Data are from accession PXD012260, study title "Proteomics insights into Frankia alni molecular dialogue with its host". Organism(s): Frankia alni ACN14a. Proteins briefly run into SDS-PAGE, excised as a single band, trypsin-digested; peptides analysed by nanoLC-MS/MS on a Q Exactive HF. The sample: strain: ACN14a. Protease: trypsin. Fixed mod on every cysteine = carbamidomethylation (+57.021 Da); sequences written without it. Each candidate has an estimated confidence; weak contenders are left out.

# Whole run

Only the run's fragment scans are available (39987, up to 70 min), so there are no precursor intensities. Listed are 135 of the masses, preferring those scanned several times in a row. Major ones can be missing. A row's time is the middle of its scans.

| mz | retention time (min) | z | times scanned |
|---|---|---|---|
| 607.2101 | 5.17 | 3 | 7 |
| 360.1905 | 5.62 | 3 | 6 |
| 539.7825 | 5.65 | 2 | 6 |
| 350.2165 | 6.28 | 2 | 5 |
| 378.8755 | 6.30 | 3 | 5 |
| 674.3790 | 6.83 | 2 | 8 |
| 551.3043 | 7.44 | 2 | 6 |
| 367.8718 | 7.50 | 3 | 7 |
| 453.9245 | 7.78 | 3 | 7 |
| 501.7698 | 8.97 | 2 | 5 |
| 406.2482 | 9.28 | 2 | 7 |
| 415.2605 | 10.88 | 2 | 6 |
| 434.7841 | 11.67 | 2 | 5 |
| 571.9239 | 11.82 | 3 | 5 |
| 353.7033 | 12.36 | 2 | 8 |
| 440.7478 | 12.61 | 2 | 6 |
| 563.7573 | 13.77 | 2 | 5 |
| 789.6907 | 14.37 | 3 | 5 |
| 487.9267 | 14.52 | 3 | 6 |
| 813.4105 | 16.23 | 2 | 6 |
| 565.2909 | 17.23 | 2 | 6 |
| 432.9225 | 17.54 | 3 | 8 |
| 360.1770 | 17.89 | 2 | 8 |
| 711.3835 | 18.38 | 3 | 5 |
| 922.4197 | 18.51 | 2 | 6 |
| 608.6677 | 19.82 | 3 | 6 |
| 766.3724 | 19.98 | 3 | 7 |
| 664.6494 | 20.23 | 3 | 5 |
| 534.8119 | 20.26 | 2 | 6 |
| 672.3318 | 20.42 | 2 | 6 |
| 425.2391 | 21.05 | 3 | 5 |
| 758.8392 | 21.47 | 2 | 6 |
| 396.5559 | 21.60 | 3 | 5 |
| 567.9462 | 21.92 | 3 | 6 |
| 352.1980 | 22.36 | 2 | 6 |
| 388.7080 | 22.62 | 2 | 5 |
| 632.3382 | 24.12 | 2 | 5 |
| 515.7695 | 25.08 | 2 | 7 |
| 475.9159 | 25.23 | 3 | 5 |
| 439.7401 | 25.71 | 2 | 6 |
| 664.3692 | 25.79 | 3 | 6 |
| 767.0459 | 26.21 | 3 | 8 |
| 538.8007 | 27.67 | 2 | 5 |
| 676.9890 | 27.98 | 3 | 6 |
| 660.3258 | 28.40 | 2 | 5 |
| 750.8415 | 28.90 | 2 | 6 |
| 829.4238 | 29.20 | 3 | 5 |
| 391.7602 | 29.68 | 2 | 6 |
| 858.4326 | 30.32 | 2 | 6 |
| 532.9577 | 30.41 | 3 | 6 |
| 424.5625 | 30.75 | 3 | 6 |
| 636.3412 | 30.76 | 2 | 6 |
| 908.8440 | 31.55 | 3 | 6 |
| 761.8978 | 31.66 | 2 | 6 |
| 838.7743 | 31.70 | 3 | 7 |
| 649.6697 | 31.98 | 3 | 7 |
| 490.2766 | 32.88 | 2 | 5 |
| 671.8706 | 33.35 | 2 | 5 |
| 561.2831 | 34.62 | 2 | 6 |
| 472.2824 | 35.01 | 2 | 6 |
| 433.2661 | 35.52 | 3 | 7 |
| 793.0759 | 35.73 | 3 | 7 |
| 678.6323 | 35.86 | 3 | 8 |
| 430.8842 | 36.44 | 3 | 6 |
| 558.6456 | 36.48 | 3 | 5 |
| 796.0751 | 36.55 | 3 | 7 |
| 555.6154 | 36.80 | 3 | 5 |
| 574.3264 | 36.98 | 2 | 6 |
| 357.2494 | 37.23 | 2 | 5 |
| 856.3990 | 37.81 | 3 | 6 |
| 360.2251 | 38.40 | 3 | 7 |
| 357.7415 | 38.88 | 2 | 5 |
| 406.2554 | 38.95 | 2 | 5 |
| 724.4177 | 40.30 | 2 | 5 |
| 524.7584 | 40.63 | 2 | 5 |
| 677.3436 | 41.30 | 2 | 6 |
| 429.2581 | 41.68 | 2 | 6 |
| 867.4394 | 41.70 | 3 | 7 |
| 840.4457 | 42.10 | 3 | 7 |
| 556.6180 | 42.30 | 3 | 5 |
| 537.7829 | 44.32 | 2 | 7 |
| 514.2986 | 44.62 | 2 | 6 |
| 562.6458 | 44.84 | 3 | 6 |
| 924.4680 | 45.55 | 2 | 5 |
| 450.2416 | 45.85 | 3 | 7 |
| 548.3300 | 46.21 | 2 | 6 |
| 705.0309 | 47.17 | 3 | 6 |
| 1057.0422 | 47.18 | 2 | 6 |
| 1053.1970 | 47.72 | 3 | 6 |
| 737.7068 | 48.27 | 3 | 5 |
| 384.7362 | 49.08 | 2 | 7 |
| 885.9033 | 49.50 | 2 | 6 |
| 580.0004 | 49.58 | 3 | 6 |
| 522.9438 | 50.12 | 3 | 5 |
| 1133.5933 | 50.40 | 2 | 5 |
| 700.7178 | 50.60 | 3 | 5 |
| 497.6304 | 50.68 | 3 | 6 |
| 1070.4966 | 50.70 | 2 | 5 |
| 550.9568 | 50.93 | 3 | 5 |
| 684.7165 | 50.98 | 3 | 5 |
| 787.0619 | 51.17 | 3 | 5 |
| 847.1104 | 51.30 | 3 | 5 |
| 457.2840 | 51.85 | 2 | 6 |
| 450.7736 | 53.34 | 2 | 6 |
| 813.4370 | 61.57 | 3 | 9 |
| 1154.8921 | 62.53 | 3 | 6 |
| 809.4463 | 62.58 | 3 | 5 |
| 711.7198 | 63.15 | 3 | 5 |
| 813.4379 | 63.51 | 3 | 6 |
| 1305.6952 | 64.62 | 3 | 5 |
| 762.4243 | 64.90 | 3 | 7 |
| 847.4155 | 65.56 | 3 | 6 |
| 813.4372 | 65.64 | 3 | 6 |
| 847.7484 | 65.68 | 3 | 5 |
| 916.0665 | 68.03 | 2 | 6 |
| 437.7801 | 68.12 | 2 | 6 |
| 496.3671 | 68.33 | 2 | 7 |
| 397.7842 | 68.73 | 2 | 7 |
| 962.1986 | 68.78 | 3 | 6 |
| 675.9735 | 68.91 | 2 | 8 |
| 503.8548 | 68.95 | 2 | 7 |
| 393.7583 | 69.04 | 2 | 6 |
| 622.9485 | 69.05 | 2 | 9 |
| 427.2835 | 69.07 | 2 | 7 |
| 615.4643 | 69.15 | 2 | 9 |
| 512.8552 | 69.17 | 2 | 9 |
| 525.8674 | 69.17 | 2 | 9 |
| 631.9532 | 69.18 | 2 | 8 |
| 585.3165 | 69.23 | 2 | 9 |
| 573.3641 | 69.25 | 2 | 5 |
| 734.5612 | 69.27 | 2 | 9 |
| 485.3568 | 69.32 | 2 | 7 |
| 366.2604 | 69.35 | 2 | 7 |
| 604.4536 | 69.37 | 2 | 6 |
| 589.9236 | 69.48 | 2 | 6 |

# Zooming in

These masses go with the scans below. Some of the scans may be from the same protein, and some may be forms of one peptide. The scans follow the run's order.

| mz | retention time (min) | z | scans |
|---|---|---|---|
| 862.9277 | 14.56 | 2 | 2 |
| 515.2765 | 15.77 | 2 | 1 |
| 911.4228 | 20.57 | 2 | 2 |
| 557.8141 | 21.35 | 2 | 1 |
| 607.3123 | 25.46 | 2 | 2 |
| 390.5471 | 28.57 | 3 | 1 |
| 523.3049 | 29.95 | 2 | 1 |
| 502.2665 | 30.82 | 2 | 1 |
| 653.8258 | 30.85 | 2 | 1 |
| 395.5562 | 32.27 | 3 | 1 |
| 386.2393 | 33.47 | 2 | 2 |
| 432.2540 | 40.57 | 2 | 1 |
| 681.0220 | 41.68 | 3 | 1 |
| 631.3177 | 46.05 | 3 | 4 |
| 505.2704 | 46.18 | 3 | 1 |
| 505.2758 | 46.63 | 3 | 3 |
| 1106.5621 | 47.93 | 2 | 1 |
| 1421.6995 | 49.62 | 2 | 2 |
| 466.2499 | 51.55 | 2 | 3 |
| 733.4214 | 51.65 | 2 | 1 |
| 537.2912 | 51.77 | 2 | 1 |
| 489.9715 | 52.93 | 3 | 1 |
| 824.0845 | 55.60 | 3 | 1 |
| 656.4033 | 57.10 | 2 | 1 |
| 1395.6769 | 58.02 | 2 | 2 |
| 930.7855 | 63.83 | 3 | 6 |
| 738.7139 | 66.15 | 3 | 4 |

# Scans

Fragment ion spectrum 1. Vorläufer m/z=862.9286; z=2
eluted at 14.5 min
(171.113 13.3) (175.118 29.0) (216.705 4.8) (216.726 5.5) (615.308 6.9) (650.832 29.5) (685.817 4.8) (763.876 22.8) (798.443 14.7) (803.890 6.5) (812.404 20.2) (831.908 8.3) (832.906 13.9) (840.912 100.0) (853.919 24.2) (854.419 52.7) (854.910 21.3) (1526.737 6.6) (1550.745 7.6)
Fragment annotation: none made
Peptide candidates: no confident match

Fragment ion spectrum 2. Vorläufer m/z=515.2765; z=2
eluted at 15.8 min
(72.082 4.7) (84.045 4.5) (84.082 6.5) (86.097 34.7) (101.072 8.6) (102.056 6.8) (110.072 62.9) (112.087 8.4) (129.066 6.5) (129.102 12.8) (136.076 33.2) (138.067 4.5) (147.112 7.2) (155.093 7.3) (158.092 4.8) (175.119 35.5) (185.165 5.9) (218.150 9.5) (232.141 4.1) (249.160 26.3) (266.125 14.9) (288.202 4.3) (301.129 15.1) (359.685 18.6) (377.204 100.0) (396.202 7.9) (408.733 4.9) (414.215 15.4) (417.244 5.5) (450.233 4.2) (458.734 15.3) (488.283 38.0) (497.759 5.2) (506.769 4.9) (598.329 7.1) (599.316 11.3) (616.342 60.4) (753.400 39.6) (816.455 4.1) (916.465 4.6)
Fragment annotation:
  175.119 y1
  417.244 y3
  488.283 y4
  616.342 y5
  753.400 y6
  377.204 y6 2+
  916.465 y7
  458.734 y7 2+
  414.215 b3
  158.092 y1-NH3
  598.329 y5-H2O
  599.316 y5-NH3
  396.202 b3-H2O
  249.160 a2
  506.769 precursor-NH3 2+
  266.125 int HQ
  301.129 int YH
  84.045 immonium E-H2O
  86.097 immonium L/I
  101.072 immonium Q
  102.056 immonium E
  110.072 immonium H
  112.087 immonium R-NH3
  136.076 immonium Y
Peptide candidates:
* LYHQALER	very high

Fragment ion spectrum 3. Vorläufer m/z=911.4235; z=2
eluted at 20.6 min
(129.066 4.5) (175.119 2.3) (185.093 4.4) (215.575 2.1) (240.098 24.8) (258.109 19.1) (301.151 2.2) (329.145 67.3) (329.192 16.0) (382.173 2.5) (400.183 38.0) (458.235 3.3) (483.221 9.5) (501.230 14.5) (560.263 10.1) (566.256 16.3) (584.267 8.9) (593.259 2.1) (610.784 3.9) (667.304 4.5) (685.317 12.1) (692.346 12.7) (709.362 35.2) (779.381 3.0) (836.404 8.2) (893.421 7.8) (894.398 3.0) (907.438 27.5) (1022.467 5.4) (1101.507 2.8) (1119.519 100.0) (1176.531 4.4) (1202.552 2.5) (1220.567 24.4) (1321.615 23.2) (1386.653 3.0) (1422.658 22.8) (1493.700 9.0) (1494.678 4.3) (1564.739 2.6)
Fragment annotation: none made
Peptide candidates: no reliable match

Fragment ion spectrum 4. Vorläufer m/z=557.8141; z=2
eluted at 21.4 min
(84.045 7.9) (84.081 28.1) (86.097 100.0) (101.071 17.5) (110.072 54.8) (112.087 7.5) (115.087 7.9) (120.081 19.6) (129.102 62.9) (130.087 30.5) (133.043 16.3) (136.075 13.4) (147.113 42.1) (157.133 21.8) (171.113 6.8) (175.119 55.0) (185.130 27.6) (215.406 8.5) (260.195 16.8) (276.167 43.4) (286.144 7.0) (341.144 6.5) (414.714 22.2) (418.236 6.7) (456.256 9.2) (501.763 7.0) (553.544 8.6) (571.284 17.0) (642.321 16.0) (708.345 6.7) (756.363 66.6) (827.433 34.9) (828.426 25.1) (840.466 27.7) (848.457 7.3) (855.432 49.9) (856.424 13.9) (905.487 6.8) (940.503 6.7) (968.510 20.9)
Fragment annotation:
  147.113 y1
  260.195 y2
  456.256 b4
  571.284 b5
  286.144 b5 2+
  642.321 b6
  756.363 b7
  855.432 b8
  968.510 b9
  129.102 y1-H2O
  130.087 y1-NH3
  827.433 y8-H2O
  414.714 y8-NH3 2+
  940.503 y9-H2O
  157.133 int IA-CO
  185.130 int IA
  84.081 immonium K-NH3
  86.097 immonium L/I
  112.087 immonium R-NH3
Peptide candidates:
* RIADDANVIK	very high

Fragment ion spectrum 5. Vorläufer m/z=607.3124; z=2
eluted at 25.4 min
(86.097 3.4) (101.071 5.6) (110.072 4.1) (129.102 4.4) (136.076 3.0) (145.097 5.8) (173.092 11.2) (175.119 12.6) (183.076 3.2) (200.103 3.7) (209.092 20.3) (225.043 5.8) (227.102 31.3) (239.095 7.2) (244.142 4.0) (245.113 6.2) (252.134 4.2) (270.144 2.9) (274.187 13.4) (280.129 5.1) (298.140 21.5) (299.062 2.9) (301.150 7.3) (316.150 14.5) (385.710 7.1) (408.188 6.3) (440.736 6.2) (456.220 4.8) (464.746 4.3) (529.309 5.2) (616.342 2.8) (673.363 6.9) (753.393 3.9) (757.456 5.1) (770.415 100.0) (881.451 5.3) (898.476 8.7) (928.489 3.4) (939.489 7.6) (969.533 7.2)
Fragment annotation:
  175.119 y1
  274.187 y2
  928.489 y9
  464.746 y9 2+
  129.102 a2
Peptide candidates:
* VGEPDANVSAVR	high
Further peaks fit a co-eluting peptide: SRPDVGVVEVR, charge 2, m/z 606.84; its peaks: b2 244.142, b4 456.220, y7 757.456, b9 939.489, y9 969.533

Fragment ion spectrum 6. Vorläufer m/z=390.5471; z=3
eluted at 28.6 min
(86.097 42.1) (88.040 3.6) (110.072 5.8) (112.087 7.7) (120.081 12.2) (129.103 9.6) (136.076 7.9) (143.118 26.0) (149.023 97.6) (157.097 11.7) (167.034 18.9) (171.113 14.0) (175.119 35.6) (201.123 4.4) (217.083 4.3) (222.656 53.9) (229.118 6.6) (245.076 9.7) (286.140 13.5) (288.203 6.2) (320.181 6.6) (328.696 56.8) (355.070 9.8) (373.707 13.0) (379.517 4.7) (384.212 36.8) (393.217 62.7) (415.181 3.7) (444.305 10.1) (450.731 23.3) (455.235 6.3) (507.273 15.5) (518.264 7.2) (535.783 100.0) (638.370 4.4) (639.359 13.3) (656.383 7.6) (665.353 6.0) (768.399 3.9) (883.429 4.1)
Fragment annotation:
  175.119 y1
  444.305 y3
  222.656 y3 2+
  656.383 y5
  328.696 y5 2+
  393.217 y6 2+
  450.731 y7 2+
  507.273 y8 2+
  535.783 y9 2+
  157.097 b2
  638.370 y5-H2O
  639.359 y5-NH3
  320.181 y5-NH3 2+
  768.399 y6-NH3
  384.212 y6-H2O 2+
  883.429 y7-NH3
  129.103 a2
  143.118 int GL-CO
  171.113 int GL
  201.123 int LD-CO
  217.083 int DE-CO
  229.118 int LD
  245.076 int DE
  286.140 int GLD
  415.181 int GLDE
  86.097 immonium L/I
  88.040 immonium D
  112.087 immonium R-NH3
Peptide candidates:
* VGLDEPDLRR	very high

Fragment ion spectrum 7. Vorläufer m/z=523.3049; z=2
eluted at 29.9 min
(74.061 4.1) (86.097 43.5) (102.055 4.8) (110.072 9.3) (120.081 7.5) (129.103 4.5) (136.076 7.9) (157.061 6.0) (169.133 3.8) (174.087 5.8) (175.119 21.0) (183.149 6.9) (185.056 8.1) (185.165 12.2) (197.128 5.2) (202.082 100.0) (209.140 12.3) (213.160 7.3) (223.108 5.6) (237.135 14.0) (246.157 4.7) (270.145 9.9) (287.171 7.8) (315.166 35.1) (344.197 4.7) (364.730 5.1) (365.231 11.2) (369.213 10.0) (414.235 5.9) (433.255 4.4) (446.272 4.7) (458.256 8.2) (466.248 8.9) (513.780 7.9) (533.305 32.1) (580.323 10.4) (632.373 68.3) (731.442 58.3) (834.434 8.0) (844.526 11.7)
Fragment annotation:
  175.119 y1
  446.272 y4
  533.305 y5
  632.373 y6
  731.442 y7
  844.526 y8
  202.082 b2
  315.166 b3
  414.235 b4
  185.056 b2-NH3
  174.087 a2
  287.171 a3
  185.165 int IV-CO
  213.160 int IV
  74.061 immonium T
  86.097 immonium L/I
Peptide candidates:
* SNIVVSATVR	very high

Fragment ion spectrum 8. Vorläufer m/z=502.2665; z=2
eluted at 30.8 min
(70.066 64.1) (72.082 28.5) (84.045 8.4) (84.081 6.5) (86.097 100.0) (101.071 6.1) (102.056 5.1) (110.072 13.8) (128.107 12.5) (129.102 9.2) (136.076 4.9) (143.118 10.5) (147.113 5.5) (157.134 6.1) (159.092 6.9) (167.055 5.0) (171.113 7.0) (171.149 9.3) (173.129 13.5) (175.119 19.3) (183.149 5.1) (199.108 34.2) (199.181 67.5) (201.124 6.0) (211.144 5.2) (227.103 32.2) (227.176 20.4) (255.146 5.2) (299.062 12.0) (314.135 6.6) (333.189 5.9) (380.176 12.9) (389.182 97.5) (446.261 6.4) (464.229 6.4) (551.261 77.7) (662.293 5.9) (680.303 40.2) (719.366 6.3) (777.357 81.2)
Fragment annotation:
  175.119 y1
  333.189 y3
  464.229 y4
  551.261 y5
  680.303 y6
  777.357 y7
  389.182 y7 2+
  227.176 b2
  662.293 y6-H2O
  380.176 y7-H2O 2+
  199.181 a2
  183.149 int LP-CO
  199.108 int PE-CO
  211.144 int LP
  227.103 int PE
  314.135 int PES
  70.066 immonium P
  84.045 immonium E-H2O
  86.097 immonium L/I
  102.056 immonium E
Peptide candidates:
* ILPESMTGR	very high

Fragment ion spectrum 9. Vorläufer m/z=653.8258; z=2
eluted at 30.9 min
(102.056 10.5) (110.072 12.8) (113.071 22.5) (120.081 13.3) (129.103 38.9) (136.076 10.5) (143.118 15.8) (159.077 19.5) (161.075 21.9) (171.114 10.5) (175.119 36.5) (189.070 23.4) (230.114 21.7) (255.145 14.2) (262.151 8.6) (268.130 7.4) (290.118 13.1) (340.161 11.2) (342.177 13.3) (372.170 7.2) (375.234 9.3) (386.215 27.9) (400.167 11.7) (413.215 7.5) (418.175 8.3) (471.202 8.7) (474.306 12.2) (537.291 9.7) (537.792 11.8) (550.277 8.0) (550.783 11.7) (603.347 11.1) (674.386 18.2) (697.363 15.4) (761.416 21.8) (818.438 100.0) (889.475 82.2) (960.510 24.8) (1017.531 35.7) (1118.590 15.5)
Fragment annotation:
  175.119 y1
  262.151 y2
  375.234 y3
  474.306 y4
  603.347 y5
  674.386 y6
  761.416 y7
  818.438 y8
  889.475 y9
  960.510 y10
  1017.531 y11
  1118.590 y12
  189.070 b2
  290.118 b3
  418.175 b5
  550.783 y12-H2O 2+
  400.167 b5-H2O
  471.202 b6-H2O
  161.075 a2
  159.077 int TG
  230.114 int TGA
  102.056 immonium E
Peptide candidates:
* GMTGAAGSAEVLSR	very high

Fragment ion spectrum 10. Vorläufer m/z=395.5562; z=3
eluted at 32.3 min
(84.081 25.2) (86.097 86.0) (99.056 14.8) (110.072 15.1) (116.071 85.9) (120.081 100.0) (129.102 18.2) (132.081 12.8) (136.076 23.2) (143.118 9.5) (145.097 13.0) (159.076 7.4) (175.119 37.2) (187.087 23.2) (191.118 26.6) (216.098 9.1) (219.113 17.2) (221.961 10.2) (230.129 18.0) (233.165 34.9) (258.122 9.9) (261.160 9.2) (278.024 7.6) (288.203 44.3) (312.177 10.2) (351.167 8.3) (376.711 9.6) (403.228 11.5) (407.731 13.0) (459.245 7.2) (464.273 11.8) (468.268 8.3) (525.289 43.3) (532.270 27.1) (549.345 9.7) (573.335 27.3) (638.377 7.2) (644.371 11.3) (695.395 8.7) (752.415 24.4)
Fragment annotation:
  175.119 y1
  312.177 y2
  468.268 y4
  525.289 y5
  638.377 y6
  695.395 y7
  752.415 y8
  376.711 y8 2+
  261.160 b2
  233.165 a2
  159.076 int TG
  191.118 int FA-CO
  216.098 int TGG
  219.113 int FA
  86.097 immonium L/I
  110.072 immonium H
  120.081 immonium F
Peptide candidates:
* LFATGGLGGVHR	very high

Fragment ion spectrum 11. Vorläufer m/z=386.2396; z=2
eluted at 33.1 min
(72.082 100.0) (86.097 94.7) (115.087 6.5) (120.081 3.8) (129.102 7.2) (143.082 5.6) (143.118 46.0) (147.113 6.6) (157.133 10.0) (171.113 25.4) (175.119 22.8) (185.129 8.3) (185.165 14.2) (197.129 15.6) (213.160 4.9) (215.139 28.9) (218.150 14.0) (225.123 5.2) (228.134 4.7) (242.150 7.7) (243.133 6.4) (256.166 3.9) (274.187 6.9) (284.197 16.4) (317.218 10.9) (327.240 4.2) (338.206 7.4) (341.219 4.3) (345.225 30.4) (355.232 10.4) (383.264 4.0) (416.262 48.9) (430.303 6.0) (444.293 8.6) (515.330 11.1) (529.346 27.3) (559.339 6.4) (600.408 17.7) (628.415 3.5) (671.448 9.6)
Fragment annotation:
  175.119 y1
  274.187 y2
  345.225 y3
  416.262 y4
  529.346 y5
  243.133 b2
  225.123 b2-H2O
  338.206 b3-H2O
  215.139 a2
  115.087 int AA-CO
  143.082 int AA
  157.133 int LA-CO
  185.129 int LA
  242.150 int AAV
  256.166 int LAA
  355.232 int LAAV
  72.082 immonium V
  86.097 immonium L/I
Peptide candidates:
* ELLAAVR	very high
Further peaks fit a co-eluting peptide: VAGLLVAK, charge 2, m/z 385.76; its peaks: y1 147.113, b2 171.113, y2 218.150, b3 228.134, y3 317.218, b4 341.219, y4 430.303, y6 600.408, y7 671.448

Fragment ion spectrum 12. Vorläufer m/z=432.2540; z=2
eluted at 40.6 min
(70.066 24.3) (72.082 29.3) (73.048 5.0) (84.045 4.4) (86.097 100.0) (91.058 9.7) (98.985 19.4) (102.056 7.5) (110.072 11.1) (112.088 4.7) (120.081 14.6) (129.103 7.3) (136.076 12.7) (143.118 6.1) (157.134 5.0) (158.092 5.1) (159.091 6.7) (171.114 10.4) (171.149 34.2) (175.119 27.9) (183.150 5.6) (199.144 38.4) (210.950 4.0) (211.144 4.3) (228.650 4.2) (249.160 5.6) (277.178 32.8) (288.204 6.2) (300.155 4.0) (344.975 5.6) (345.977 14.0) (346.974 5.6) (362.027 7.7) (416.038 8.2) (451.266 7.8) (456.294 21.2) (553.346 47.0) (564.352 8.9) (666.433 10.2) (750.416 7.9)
Fragment annotation:
  175.119 y1
  288.204 y2
  451.266 y3
  564.352 y4
  750.416 y6
  171.114 b2
  300.155 b3
  158.092 y1-NH3
  143.118 a2
  84.045 immonium E-H2O
  86.097 immonium L/I
  102.056 immonium E
  112.088 immonium R-NH3
  136.076 immonium Y
Peptide candidates:
* LGELYLR	very high

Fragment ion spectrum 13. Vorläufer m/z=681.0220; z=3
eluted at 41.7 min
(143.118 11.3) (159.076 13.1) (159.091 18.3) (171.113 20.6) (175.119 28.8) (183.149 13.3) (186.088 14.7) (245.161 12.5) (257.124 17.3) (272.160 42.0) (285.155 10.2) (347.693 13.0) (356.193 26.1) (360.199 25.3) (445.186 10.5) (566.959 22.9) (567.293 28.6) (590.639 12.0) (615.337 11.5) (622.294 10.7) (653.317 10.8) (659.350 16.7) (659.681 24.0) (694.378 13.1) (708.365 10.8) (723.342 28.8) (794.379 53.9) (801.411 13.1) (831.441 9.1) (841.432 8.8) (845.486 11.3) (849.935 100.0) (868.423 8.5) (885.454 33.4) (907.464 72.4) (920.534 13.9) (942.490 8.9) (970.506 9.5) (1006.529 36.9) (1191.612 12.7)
Fragment annotation:
  175.119 y1
  694.378 y5
  347.693 y5 2+
  831.441 y6
  615.337 y9 2+
  708.365 y11 2+
  801.411 y12 2+
  849.935 y13 2+
  885.454 y14 2+
  590.639 y14 3+
  970.506 y16 2+
  159.076 b2
  272.160 b3
  794.379 b8-H2O
  143.118 int GL-CO
  171.113 int GL
  159.091 immonium W
Peptide candidates:
* TGLAPWADRIEHPHWVR	very high

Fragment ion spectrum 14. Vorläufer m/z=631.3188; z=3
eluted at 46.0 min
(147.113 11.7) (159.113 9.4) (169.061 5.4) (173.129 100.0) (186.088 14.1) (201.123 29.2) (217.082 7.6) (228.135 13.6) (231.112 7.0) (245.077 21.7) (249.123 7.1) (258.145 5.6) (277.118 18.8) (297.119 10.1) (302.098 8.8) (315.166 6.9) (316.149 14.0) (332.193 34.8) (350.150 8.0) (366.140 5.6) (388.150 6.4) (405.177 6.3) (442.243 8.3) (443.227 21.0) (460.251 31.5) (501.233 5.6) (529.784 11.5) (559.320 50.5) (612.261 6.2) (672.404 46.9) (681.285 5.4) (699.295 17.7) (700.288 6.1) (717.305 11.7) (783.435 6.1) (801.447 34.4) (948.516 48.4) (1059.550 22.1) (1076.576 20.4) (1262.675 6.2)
Fragment annotation:
  147.113 y1
  332.193 y3
  460.251 y4
  559.320 y5
  672.404 y6
  801.447 y7
  948.516 y8
  1076.576 y9
  1262.675 y11
  201.123 b2
  316.149 b3
  717.305 b7
  258.145 y2-NH3
  315.166 y3-NH3
  442.243 y4-H2O
  443.227 y4-NH3
  783.435 y7-H2O
  1059.550 y9-NH3
  529.784 y9-H2O 2+
  612.261 b6-H2O
  699.295 b7-H2O
  173.129 a2
  186.088 int GQ
  217.082 int DE-CO
  228.135 int VQ
  245.077 int DE
  249.123 int FE-CO
  277.118 int FE
  302.098 int DEG
  405.177 int QFE
Peptide candidates:
* SLDEGQSVQFEIVQGQK	very high

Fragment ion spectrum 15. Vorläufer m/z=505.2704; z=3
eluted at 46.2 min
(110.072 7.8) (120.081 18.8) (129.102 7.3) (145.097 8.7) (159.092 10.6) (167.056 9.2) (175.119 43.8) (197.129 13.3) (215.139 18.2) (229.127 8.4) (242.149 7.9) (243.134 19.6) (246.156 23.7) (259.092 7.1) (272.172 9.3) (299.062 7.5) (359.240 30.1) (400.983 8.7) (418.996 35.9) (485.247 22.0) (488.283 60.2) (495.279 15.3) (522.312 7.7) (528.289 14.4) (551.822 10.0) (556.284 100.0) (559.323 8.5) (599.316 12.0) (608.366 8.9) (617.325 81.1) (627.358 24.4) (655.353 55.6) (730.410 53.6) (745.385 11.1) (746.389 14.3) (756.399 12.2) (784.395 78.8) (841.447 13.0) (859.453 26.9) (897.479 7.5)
Fragment annotation:
  175.119 y1
  246.156 y2
  359.240 y3
  488.283 y4
  617.325 y5
  730.410 y6
  859.453 y7
  485.247 b4
  556.284 b5
  655.353 b6
  784.395 b7
  897.479 b8
  229.127 y2-NH3
  599.316 y5-H2O
  841.447 y7-H2O
  528.289 a5
  627.358 a6
  756.399 a7
  215.139 int EL-CO
  243.134 int EL
  259.092 int EE
Peptide candidates:
* NRDVAVELEELAR	very high

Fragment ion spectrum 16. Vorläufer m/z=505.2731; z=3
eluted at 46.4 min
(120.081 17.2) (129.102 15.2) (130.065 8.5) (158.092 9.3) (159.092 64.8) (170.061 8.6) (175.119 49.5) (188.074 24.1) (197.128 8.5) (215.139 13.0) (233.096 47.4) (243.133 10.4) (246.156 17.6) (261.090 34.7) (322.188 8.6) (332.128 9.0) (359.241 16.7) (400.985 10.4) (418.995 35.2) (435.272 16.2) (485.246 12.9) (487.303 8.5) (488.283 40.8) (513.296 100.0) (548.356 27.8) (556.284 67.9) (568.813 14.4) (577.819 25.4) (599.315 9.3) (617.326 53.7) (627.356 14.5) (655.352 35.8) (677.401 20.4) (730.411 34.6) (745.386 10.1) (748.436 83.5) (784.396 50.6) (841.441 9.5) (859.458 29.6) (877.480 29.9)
Same precursor as scan 15 and at about the same time. The peaks in common include that scan's b7, y1, y2, y3, y4, y5, y6 and y7.
Fragment annotation:
  175.119 y1
  246.156 y2
  359.241 y3
  488.283 y4
  617.326 y5
  730.411 y6
  859.458 y7
  485.246 b4
  556.284 b5
  655.352 b6
  784.396 b7
  158.092 y1-NH3
  599.315 y5-H2O
  841.441 y7-H2O
  627.356 a6
Peptide candidates:
* NRDVAVELEELAR	very high

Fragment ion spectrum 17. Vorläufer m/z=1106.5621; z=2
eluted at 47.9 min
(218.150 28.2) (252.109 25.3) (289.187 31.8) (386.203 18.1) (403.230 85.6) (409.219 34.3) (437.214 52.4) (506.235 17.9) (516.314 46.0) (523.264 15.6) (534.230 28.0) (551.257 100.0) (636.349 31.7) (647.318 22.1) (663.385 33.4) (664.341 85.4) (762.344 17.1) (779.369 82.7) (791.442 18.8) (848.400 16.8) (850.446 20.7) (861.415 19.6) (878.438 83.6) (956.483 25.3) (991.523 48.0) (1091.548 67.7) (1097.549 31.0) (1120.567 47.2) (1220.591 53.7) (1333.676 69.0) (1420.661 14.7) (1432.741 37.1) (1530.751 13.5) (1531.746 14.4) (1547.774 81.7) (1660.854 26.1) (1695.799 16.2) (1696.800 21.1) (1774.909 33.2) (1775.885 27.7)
Fragment annotation:
  218.150 y2
  289.187 y3
  403.230 y4
  516.314 y5
  663.385 y6
  791.442 y7
  1091.548 y10
  1220.591 y11
  1333.676 y12
  1432.741 y13
  1547.774 y14
  1660.854 y15
  1774.909 y16
  956.483 y17 2+
  437.214 b4
  551.257 b5
  664.341 b6
  779.369 b7
  878.438 b8
  991.523 b9
  1120.567 b10
  1420.661 b13
  1695.799 b15
  848.400 b15 2+
  386.203 y4-NH3
  1530.751 y14-NH3
  534.230 b5-NH3
  647.318 b6-NH3
  762.344 b7-NH3
  861.415 b8-NH3
  409.219 a4
  523.264 a5
  636.349 a6
  850.446 a8
  1097.549 precursor-NH3 2+
  252.109 int HN
  1531.746 y14-NH3 isotope
  1696.800 b15 isotope
Peptide candidates:
* LGEHNIDVLEGNEQFINAAK isolated at M+1	high

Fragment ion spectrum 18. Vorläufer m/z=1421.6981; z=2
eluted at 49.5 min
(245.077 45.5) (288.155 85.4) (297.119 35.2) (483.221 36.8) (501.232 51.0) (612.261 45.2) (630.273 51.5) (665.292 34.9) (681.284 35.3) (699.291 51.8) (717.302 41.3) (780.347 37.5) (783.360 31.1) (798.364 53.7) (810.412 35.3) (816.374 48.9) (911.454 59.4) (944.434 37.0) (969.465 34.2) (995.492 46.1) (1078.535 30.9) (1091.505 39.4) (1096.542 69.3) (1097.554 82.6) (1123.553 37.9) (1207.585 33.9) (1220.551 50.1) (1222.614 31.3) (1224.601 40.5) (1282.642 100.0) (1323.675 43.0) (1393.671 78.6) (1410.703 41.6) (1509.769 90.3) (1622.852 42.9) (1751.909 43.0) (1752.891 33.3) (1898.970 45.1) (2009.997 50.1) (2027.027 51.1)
Against scan 14, this peptide measures about 950.45 Da heavier. The peaks in common include scan 14's b7. Shifted by that mass: scan 14's y1 to 1097.554 (y11 here), y3 to 1282.642 (y13 here), y4 to 1410.703 (y14 here), y5 to 1509.769 (y15 here), y6 to 1622.852 (y16 here).
Fragment annotation:
  288.155 y3
  969.465 y10
  1097.554 y11
  1282.642 y13
  1410.703 y14
  1509.769 y15
  1622.852 y16
  1751.909 y17
  1898.970 y18
  2027.027 y19
  630.273 b6
  717.302 b7
  816.374 b8
  944.434 b9
  1091.505 b10
  1220.551 b11
  1078.535 b20 2+
  1393.671 y14-NH3
  612.261 b6-H2O
  699.291 b7-H2O
  798.364 b8-H2O
  2009.997 b19-H2O
  245.077 int DE
Peptide candidates:
* SLDEGQSVQFEIVQGQKGPQADNVTPA	very high

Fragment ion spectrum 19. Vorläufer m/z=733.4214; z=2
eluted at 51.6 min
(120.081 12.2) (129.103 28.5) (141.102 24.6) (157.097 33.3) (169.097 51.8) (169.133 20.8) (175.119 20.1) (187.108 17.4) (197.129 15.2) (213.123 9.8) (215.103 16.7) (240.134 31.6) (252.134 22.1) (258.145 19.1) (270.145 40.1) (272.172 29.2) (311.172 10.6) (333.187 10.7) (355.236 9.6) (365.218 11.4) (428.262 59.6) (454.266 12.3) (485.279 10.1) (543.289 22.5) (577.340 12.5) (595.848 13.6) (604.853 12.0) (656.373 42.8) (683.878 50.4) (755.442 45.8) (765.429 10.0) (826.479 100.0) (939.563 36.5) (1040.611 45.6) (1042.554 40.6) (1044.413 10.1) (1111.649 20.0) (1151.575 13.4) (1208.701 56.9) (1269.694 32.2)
Fragment annotation:
  175.119 y1
  272.172 y2
  428.262 y4
  543.289 y5
  656.373 y6
  755.442 y7
  826.479 y8
  939.563 y9
  1040.611 y10
  1111.649 y11
  1208.701 y12
  604.853 y12 2+
  157.097 b2
  258.145 b3
  595.848 y12-H2O 2+
  240.134 b3-H2O
  129.103 a2
  141.102 int PA-CO
  169.097 int PA
  169.133 int VP-CO
  197.129 int VP
  252.134 int TPA-H2O
  270.145 int TPA
  454.266 int PATIA
Peptide candidates:
* GVTPATIAVIDGVPR	very high

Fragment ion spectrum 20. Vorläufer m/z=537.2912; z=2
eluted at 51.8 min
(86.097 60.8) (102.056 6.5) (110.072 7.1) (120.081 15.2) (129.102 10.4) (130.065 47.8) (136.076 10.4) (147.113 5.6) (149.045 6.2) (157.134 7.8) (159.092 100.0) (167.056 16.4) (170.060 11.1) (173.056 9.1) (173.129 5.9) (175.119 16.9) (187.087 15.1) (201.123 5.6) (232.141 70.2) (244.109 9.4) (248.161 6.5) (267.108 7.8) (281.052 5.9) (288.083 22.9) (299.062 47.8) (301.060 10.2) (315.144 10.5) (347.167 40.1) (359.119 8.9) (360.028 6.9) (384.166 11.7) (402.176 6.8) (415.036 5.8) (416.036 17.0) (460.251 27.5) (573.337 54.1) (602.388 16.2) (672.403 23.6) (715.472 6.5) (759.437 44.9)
Fragment annotation:
  175.119 y1
  232.141 y2
  347.167 y3
  460.251 y4
  573.337 y5
  672.403 y6
  759.437 y7
  315.144 b3
  402.176 b4
  384.166 b4-H2O
  173.056 int N(+0.98)G
  244.109 int GW
  86.097 immonium L/I
  159.092 immonium W
Peptide candidates:
* AGWSVLIN(+0.98)GR	very high

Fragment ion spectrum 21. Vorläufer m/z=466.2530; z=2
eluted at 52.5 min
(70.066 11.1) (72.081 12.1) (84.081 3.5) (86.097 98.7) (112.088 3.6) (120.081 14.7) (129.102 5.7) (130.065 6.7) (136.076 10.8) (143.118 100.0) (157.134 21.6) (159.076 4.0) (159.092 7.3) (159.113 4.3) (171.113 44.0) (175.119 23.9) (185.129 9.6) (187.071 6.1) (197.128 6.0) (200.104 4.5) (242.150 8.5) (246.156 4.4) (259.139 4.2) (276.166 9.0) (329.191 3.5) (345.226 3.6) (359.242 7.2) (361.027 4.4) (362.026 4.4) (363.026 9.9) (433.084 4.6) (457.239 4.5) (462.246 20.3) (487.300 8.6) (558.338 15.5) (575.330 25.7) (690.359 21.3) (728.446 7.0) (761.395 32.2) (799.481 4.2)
Fragment annotation:
  175.119 y1
  276.166 y2
  462.246 y3
  575.330 y4
  690.359 y5
  761.395 y6
  171.113 b2
  242.150 b3
  259.139 y2-NH3
  143.118 a2
  159.076 int AD-CO
  187.071 int AD
  86.097 immonium L/I
  112.088 immonium R-NH3
  159.092 immonium W
Peptide candidates:
* GLADLWTR	very high
Further peaks fit a co-eluting peptide: ALGEGGIAGLAQIAR, charge 3, m/z 466.27; its peaks: b2 185.129, y2 246.156, y3 359.242, y4 487.300, y5 558.338, y7 728.446, y8 799.481

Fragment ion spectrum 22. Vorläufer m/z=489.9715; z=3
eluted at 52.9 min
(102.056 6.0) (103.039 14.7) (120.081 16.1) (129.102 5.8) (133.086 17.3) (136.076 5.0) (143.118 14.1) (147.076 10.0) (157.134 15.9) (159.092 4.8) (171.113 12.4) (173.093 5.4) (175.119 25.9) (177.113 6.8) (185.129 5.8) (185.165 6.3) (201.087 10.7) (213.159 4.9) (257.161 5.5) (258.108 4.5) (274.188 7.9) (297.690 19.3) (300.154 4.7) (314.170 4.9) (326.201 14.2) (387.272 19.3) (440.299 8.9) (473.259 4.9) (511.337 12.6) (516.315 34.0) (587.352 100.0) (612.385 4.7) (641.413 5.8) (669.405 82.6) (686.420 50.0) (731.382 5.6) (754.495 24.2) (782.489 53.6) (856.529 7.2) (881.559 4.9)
Fragment annotation:
  175.119 y1
  274.188 y2
  387.272 y3
  516.315 y4
  587.352 y5
  686.420 y6
  856.529 y8
  440.299 b4
  511.337 b5
  612.385 b6
  669.405 b7
  782.489 b8
  881.559 b9
  257.161 y2-NH3
  297.690 b6-H2O 2+
  326.201 b7-H2O 2+
  641.413 a7
  754.495 a8
  143.118 int VA-CO
  157.134 int AL-CO
  171.113 int VA
  173.093 int AT
  185.129 int AL
  185.165 int LV-CO
  201.087 int AE
  213.159 int LV
  300.154 int VAE
  314.170 int AEL
  102.056 immonium E
Peptide candidates:
* RVALATGLVAELVR	very high

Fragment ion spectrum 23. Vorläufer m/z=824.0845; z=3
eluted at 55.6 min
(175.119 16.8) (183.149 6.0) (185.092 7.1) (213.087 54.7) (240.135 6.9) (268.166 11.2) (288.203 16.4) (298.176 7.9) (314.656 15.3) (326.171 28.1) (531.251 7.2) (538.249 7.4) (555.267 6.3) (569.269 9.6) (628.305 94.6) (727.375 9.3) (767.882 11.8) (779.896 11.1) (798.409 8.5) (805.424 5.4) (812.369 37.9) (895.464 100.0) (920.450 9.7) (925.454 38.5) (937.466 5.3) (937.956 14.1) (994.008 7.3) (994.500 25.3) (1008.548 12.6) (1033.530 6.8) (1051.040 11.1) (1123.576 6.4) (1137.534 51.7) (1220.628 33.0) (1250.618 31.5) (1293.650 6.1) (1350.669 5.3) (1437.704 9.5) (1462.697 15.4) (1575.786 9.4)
Fragment annotation:
  175.119 y1
  531.251 y5
  628.305 y6
  314.656 y6 2+
  727.375 y7
  798.409 y8
  895.464 y9
  1008.548 y10
  1123.576 y11
  1220.628 y12
  555.267 b4
  812.369 b7
  925.454 b8
  1137.534 b10
  569.269 b10 2+
  1250.618 b11
  1462.697 b13
  1575.786 b14
  185.092 int PS
  213.087 int PD
  268.166 int PAV
  326.171 int DLP
  538.249 int PDLPD
Peptide candidates:
* WRPDAADLPDLPDLPAVPGPSDR	very high

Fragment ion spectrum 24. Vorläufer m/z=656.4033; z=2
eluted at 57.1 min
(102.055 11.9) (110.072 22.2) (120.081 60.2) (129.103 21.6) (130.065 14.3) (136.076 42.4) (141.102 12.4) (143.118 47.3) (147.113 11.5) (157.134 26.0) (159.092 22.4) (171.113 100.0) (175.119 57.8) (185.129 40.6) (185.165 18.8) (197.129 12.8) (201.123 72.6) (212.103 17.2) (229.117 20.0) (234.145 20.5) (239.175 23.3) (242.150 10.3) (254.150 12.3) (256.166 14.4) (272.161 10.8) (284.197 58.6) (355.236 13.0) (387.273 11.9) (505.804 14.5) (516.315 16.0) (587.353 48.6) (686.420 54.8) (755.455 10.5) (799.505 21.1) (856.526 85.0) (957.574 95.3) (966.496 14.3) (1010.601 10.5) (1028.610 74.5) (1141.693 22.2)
Against scan 22, this peptide measures about 156.10 Da lighter. Shared peaks include that scan's y1, y3, y4, y5, y6 and y8. Shifted by that mass: that scan's b4 to 284.197 (b3 here), b5 to 355.236 (b4 here).
Fragment annotation:
  175.119 y1
  387.273 y3
  516.315 y4
  587.353 y5
  686.420 y6
  799.505 y7
  856.526 y8
  957.574 y9
  1028.610 y10
  1141.693 y11
  171.113 b2
  284.197 b3
  355.236 b4
  1010.601 y10-H2O
  505.804 y10-H2O 2+
  143.118 a2
  157.134 int AL-CO
  185.129 int AL
  254.150 int TGL-H2O
  256.166 int ALA
  272.161 int TGL
  102.055 immonium E
Peptide candidates:
* VALATGLVAELVR	very high

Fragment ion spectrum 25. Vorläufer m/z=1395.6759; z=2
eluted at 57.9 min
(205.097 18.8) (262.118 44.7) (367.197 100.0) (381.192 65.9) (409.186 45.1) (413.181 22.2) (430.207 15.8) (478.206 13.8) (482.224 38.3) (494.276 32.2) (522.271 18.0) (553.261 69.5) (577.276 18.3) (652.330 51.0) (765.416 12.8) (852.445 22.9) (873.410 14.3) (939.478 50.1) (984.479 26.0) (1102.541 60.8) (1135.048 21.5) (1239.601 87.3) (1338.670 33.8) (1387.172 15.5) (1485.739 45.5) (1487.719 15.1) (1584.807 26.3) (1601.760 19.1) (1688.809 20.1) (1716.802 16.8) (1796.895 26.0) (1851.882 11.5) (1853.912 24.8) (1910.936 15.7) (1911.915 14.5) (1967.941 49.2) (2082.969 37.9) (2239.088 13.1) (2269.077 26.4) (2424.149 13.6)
Fragment annotation:
  367.197 y3
  482.224 y4
  553.261 y5
  652.330 y6
  765.416 y7
  852.445 y8
  939.478 y9
  1102.541 y10
  1239.601 y11
  1338.670 y12
  1485.739 y13
  1584.807 y14
  1796.895 y16
  1853.912 y17
  1910.936 y18
  1967.941 y19
  984.479 y19 2+
  2082.969 y20
  2269.077 y22
  1135.048 y22 2+
  205.097 b2
  262.118 b3
  409.186 b4
  522.271 b5
  1688.809 b17
  1851.882 b18
  2424.149 b24
  381.192 a4
  494.276 a5
  1387.172 precursor-NH3 2+
Peptide candidates:
* GFGFISVDGGGPDVFVHYSSIVADGYK	very high

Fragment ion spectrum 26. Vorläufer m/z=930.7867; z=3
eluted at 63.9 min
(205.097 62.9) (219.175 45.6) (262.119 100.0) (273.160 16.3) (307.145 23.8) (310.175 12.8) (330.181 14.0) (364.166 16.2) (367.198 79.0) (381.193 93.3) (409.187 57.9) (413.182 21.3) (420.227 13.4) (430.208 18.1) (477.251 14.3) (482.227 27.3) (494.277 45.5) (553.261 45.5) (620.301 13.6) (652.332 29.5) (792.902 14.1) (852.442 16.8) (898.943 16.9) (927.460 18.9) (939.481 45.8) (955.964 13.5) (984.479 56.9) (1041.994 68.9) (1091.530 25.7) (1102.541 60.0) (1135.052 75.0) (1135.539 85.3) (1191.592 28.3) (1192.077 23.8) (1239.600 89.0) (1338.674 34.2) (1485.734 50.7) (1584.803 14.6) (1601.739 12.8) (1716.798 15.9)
The same neutral mass as scan 25, at another charge, but 6 min later. The peaks in common include that scan's y9, y10, y11, y12, y13, y14, y19 2+ and y22 2+.
Fragment annotation:
  310.175 y2
  367.198 y3
  482.227 y4
  553.261 y5
  652.332 y6
  852.442 y8
  939.481 y9
  1102.541 y10
  1239.600 y11
  620.301 y11 2+
  1338.674 y12
  1485.734 y13
  1584.803 y14
  792.902 y14 2+
  898.943 y16 2+
  927.460 y17 2+
  955.964 y18 2+
  984.479 y19 2+
  1041.994 y20 2+
  1135.052 y22 2+
  1191.592 y23 2+
  205.097 b2
  262.119 b3
  409.187 b4
  1091.530 b12
  381.193 a4
Peptide candidates:
* GFGFISVDGGGPDVFVHYSSIVADGYK	very high

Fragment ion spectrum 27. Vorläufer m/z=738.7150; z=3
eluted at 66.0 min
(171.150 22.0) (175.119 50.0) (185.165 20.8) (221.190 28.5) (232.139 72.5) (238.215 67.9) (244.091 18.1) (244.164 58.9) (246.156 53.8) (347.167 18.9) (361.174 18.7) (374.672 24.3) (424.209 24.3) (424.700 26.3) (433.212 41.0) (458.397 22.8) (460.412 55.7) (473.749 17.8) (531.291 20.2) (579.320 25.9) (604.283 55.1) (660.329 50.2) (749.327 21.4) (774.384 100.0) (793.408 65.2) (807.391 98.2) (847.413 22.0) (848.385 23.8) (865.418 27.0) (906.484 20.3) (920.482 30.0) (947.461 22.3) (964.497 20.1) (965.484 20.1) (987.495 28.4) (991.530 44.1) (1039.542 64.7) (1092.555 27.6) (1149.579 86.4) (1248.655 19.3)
Fragment annotation: none made
Peptide candidates: none found
A peptide near this m/z would explain some peaks: QEGNHTVVVVGGEIDVYTAPK, charge 3, m/z 738.04; its peaks: y2 244.164, y7 793.408, b8 865.418, y10 1092.555, y11 1149.579, y12 1248.655

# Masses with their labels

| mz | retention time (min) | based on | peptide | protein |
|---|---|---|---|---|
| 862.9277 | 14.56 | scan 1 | not assigned | - |
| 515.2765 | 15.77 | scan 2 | LYHQALER | Uncharacterized protein (Q0RDF6) |
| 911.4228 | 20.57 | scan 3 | not assigned | - |
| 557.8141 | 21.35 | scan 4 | RIADDANVIK | psuG |
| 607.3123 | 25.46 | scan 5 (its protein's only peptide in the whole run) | VGEPDANVSAVR | NACHT domain-containing protein (Q0RIR9) (rests on one peptide) |
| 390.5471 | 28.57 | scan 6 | VGLDEPDLRR | psuG |
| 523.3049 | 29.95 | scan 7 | SNIVVSATVR | psuG |
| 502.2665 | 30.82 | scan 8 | ILPESMTGR | DNA-binding protein (Q0RG98) |
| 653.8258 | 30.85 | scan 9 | GMTGAAGSAEVLSR | Regulatory protein (AfsR-like protein) (Q0RMR6) |
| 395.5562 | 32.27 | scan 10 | LFATGGLGGVHR | psuG |
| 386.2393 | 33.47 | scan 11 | ELLAAVR | folK |
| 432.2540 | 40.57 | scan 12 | LGELYLR | Regulatory protein (AfsR-like protein) (Q0RMR6) |
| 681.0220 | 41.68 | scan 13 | TGLAPWADRIEHPHWVR | DNA-binding protein (Q0RG98) |
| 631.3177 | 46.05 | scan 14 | SLDEGQSVQFEIVQGQK | cspA |
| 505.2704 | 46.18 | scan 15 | NRDVAVELEELAR | psuG |
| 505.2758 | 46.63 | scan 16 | NRDVAVELEELAR | psuG |
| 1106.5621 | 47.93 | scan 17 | LGEHNIDVLEGNEQFINAAK isolated at M+1 | Trypsin (P00761) of Sus scrofa, a contaminant |
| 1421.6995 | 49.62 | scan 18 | SLDEGQSVQFEIVQGQKGPQADNVTPA | cspA |
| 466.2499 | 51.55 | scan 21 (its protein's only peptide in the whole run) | GLADLWTR | Terpene synthase (Q0RBQ4) (rests on one peptide) |
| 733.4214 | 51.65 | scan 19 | GVTPATIAVIDGVPR | psuG |
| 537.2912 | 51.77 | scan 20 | AGWSVLIN(+0.98)GR | DNA-binding protein (Q0RG98) |
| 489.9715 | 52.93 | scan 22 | RVALATGLVAELVR | Uncharacterized protein (Q0RDF6) |
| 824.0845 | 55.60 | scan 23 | WRPDAADLPDLPDLPAVPGPSDR | Uncharacterized protein (Q0RDF6) |
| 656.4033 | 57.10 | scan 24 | VALATGLVAELVR | Uncharacterized protein (Q0RDF6) |
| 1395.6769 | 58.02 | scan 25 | GFGFISVDGGGPDVFVHYSSIVADGYK | cspA |
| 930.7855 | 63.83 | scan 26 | GFGFISVDGGGPDVFVHYSSIVADGYK | cspA |
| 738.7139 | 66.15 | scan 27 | not assigned | - |

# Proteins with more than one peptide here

- Scans 2, 22, 23 and 24: 4 peptides of Uncharacterized protein (FRAAL5888, Q0RDF6). These scans cover residues 70-77, 81-94 and 379-401 of its 417 residues.
- Scans 4, 6, 7, 10, 15, 16 and 19: 6 peptides of Pseudouridine-5'-phosphate glycosidase (psuG, Q0RBB8). These scans cover residues 5-14, 40-52, 55-88 and 122-133 of its 361 residues.
- Scans 8, 13 and 20: 3 peptides of DNA-binding protein (FRAAL4850, Q0RG98). These scans cover residues 97-106 and 122-147 of its 152 residues.
- Scans 9 and 12: 2 peptides of Regulatory protein (AfsR-like protein) (FRAAL2534, Q0RMR6). These scans cover residues 349-362 and 859-865 of its 1031 residues.
- Scans 14, 18, 25 and 26: 3 peptides of Major cold shock protein, ssDNA-binding property (cspA, Q0RAX7). These scans cover residues 14-67 of its 67 residues.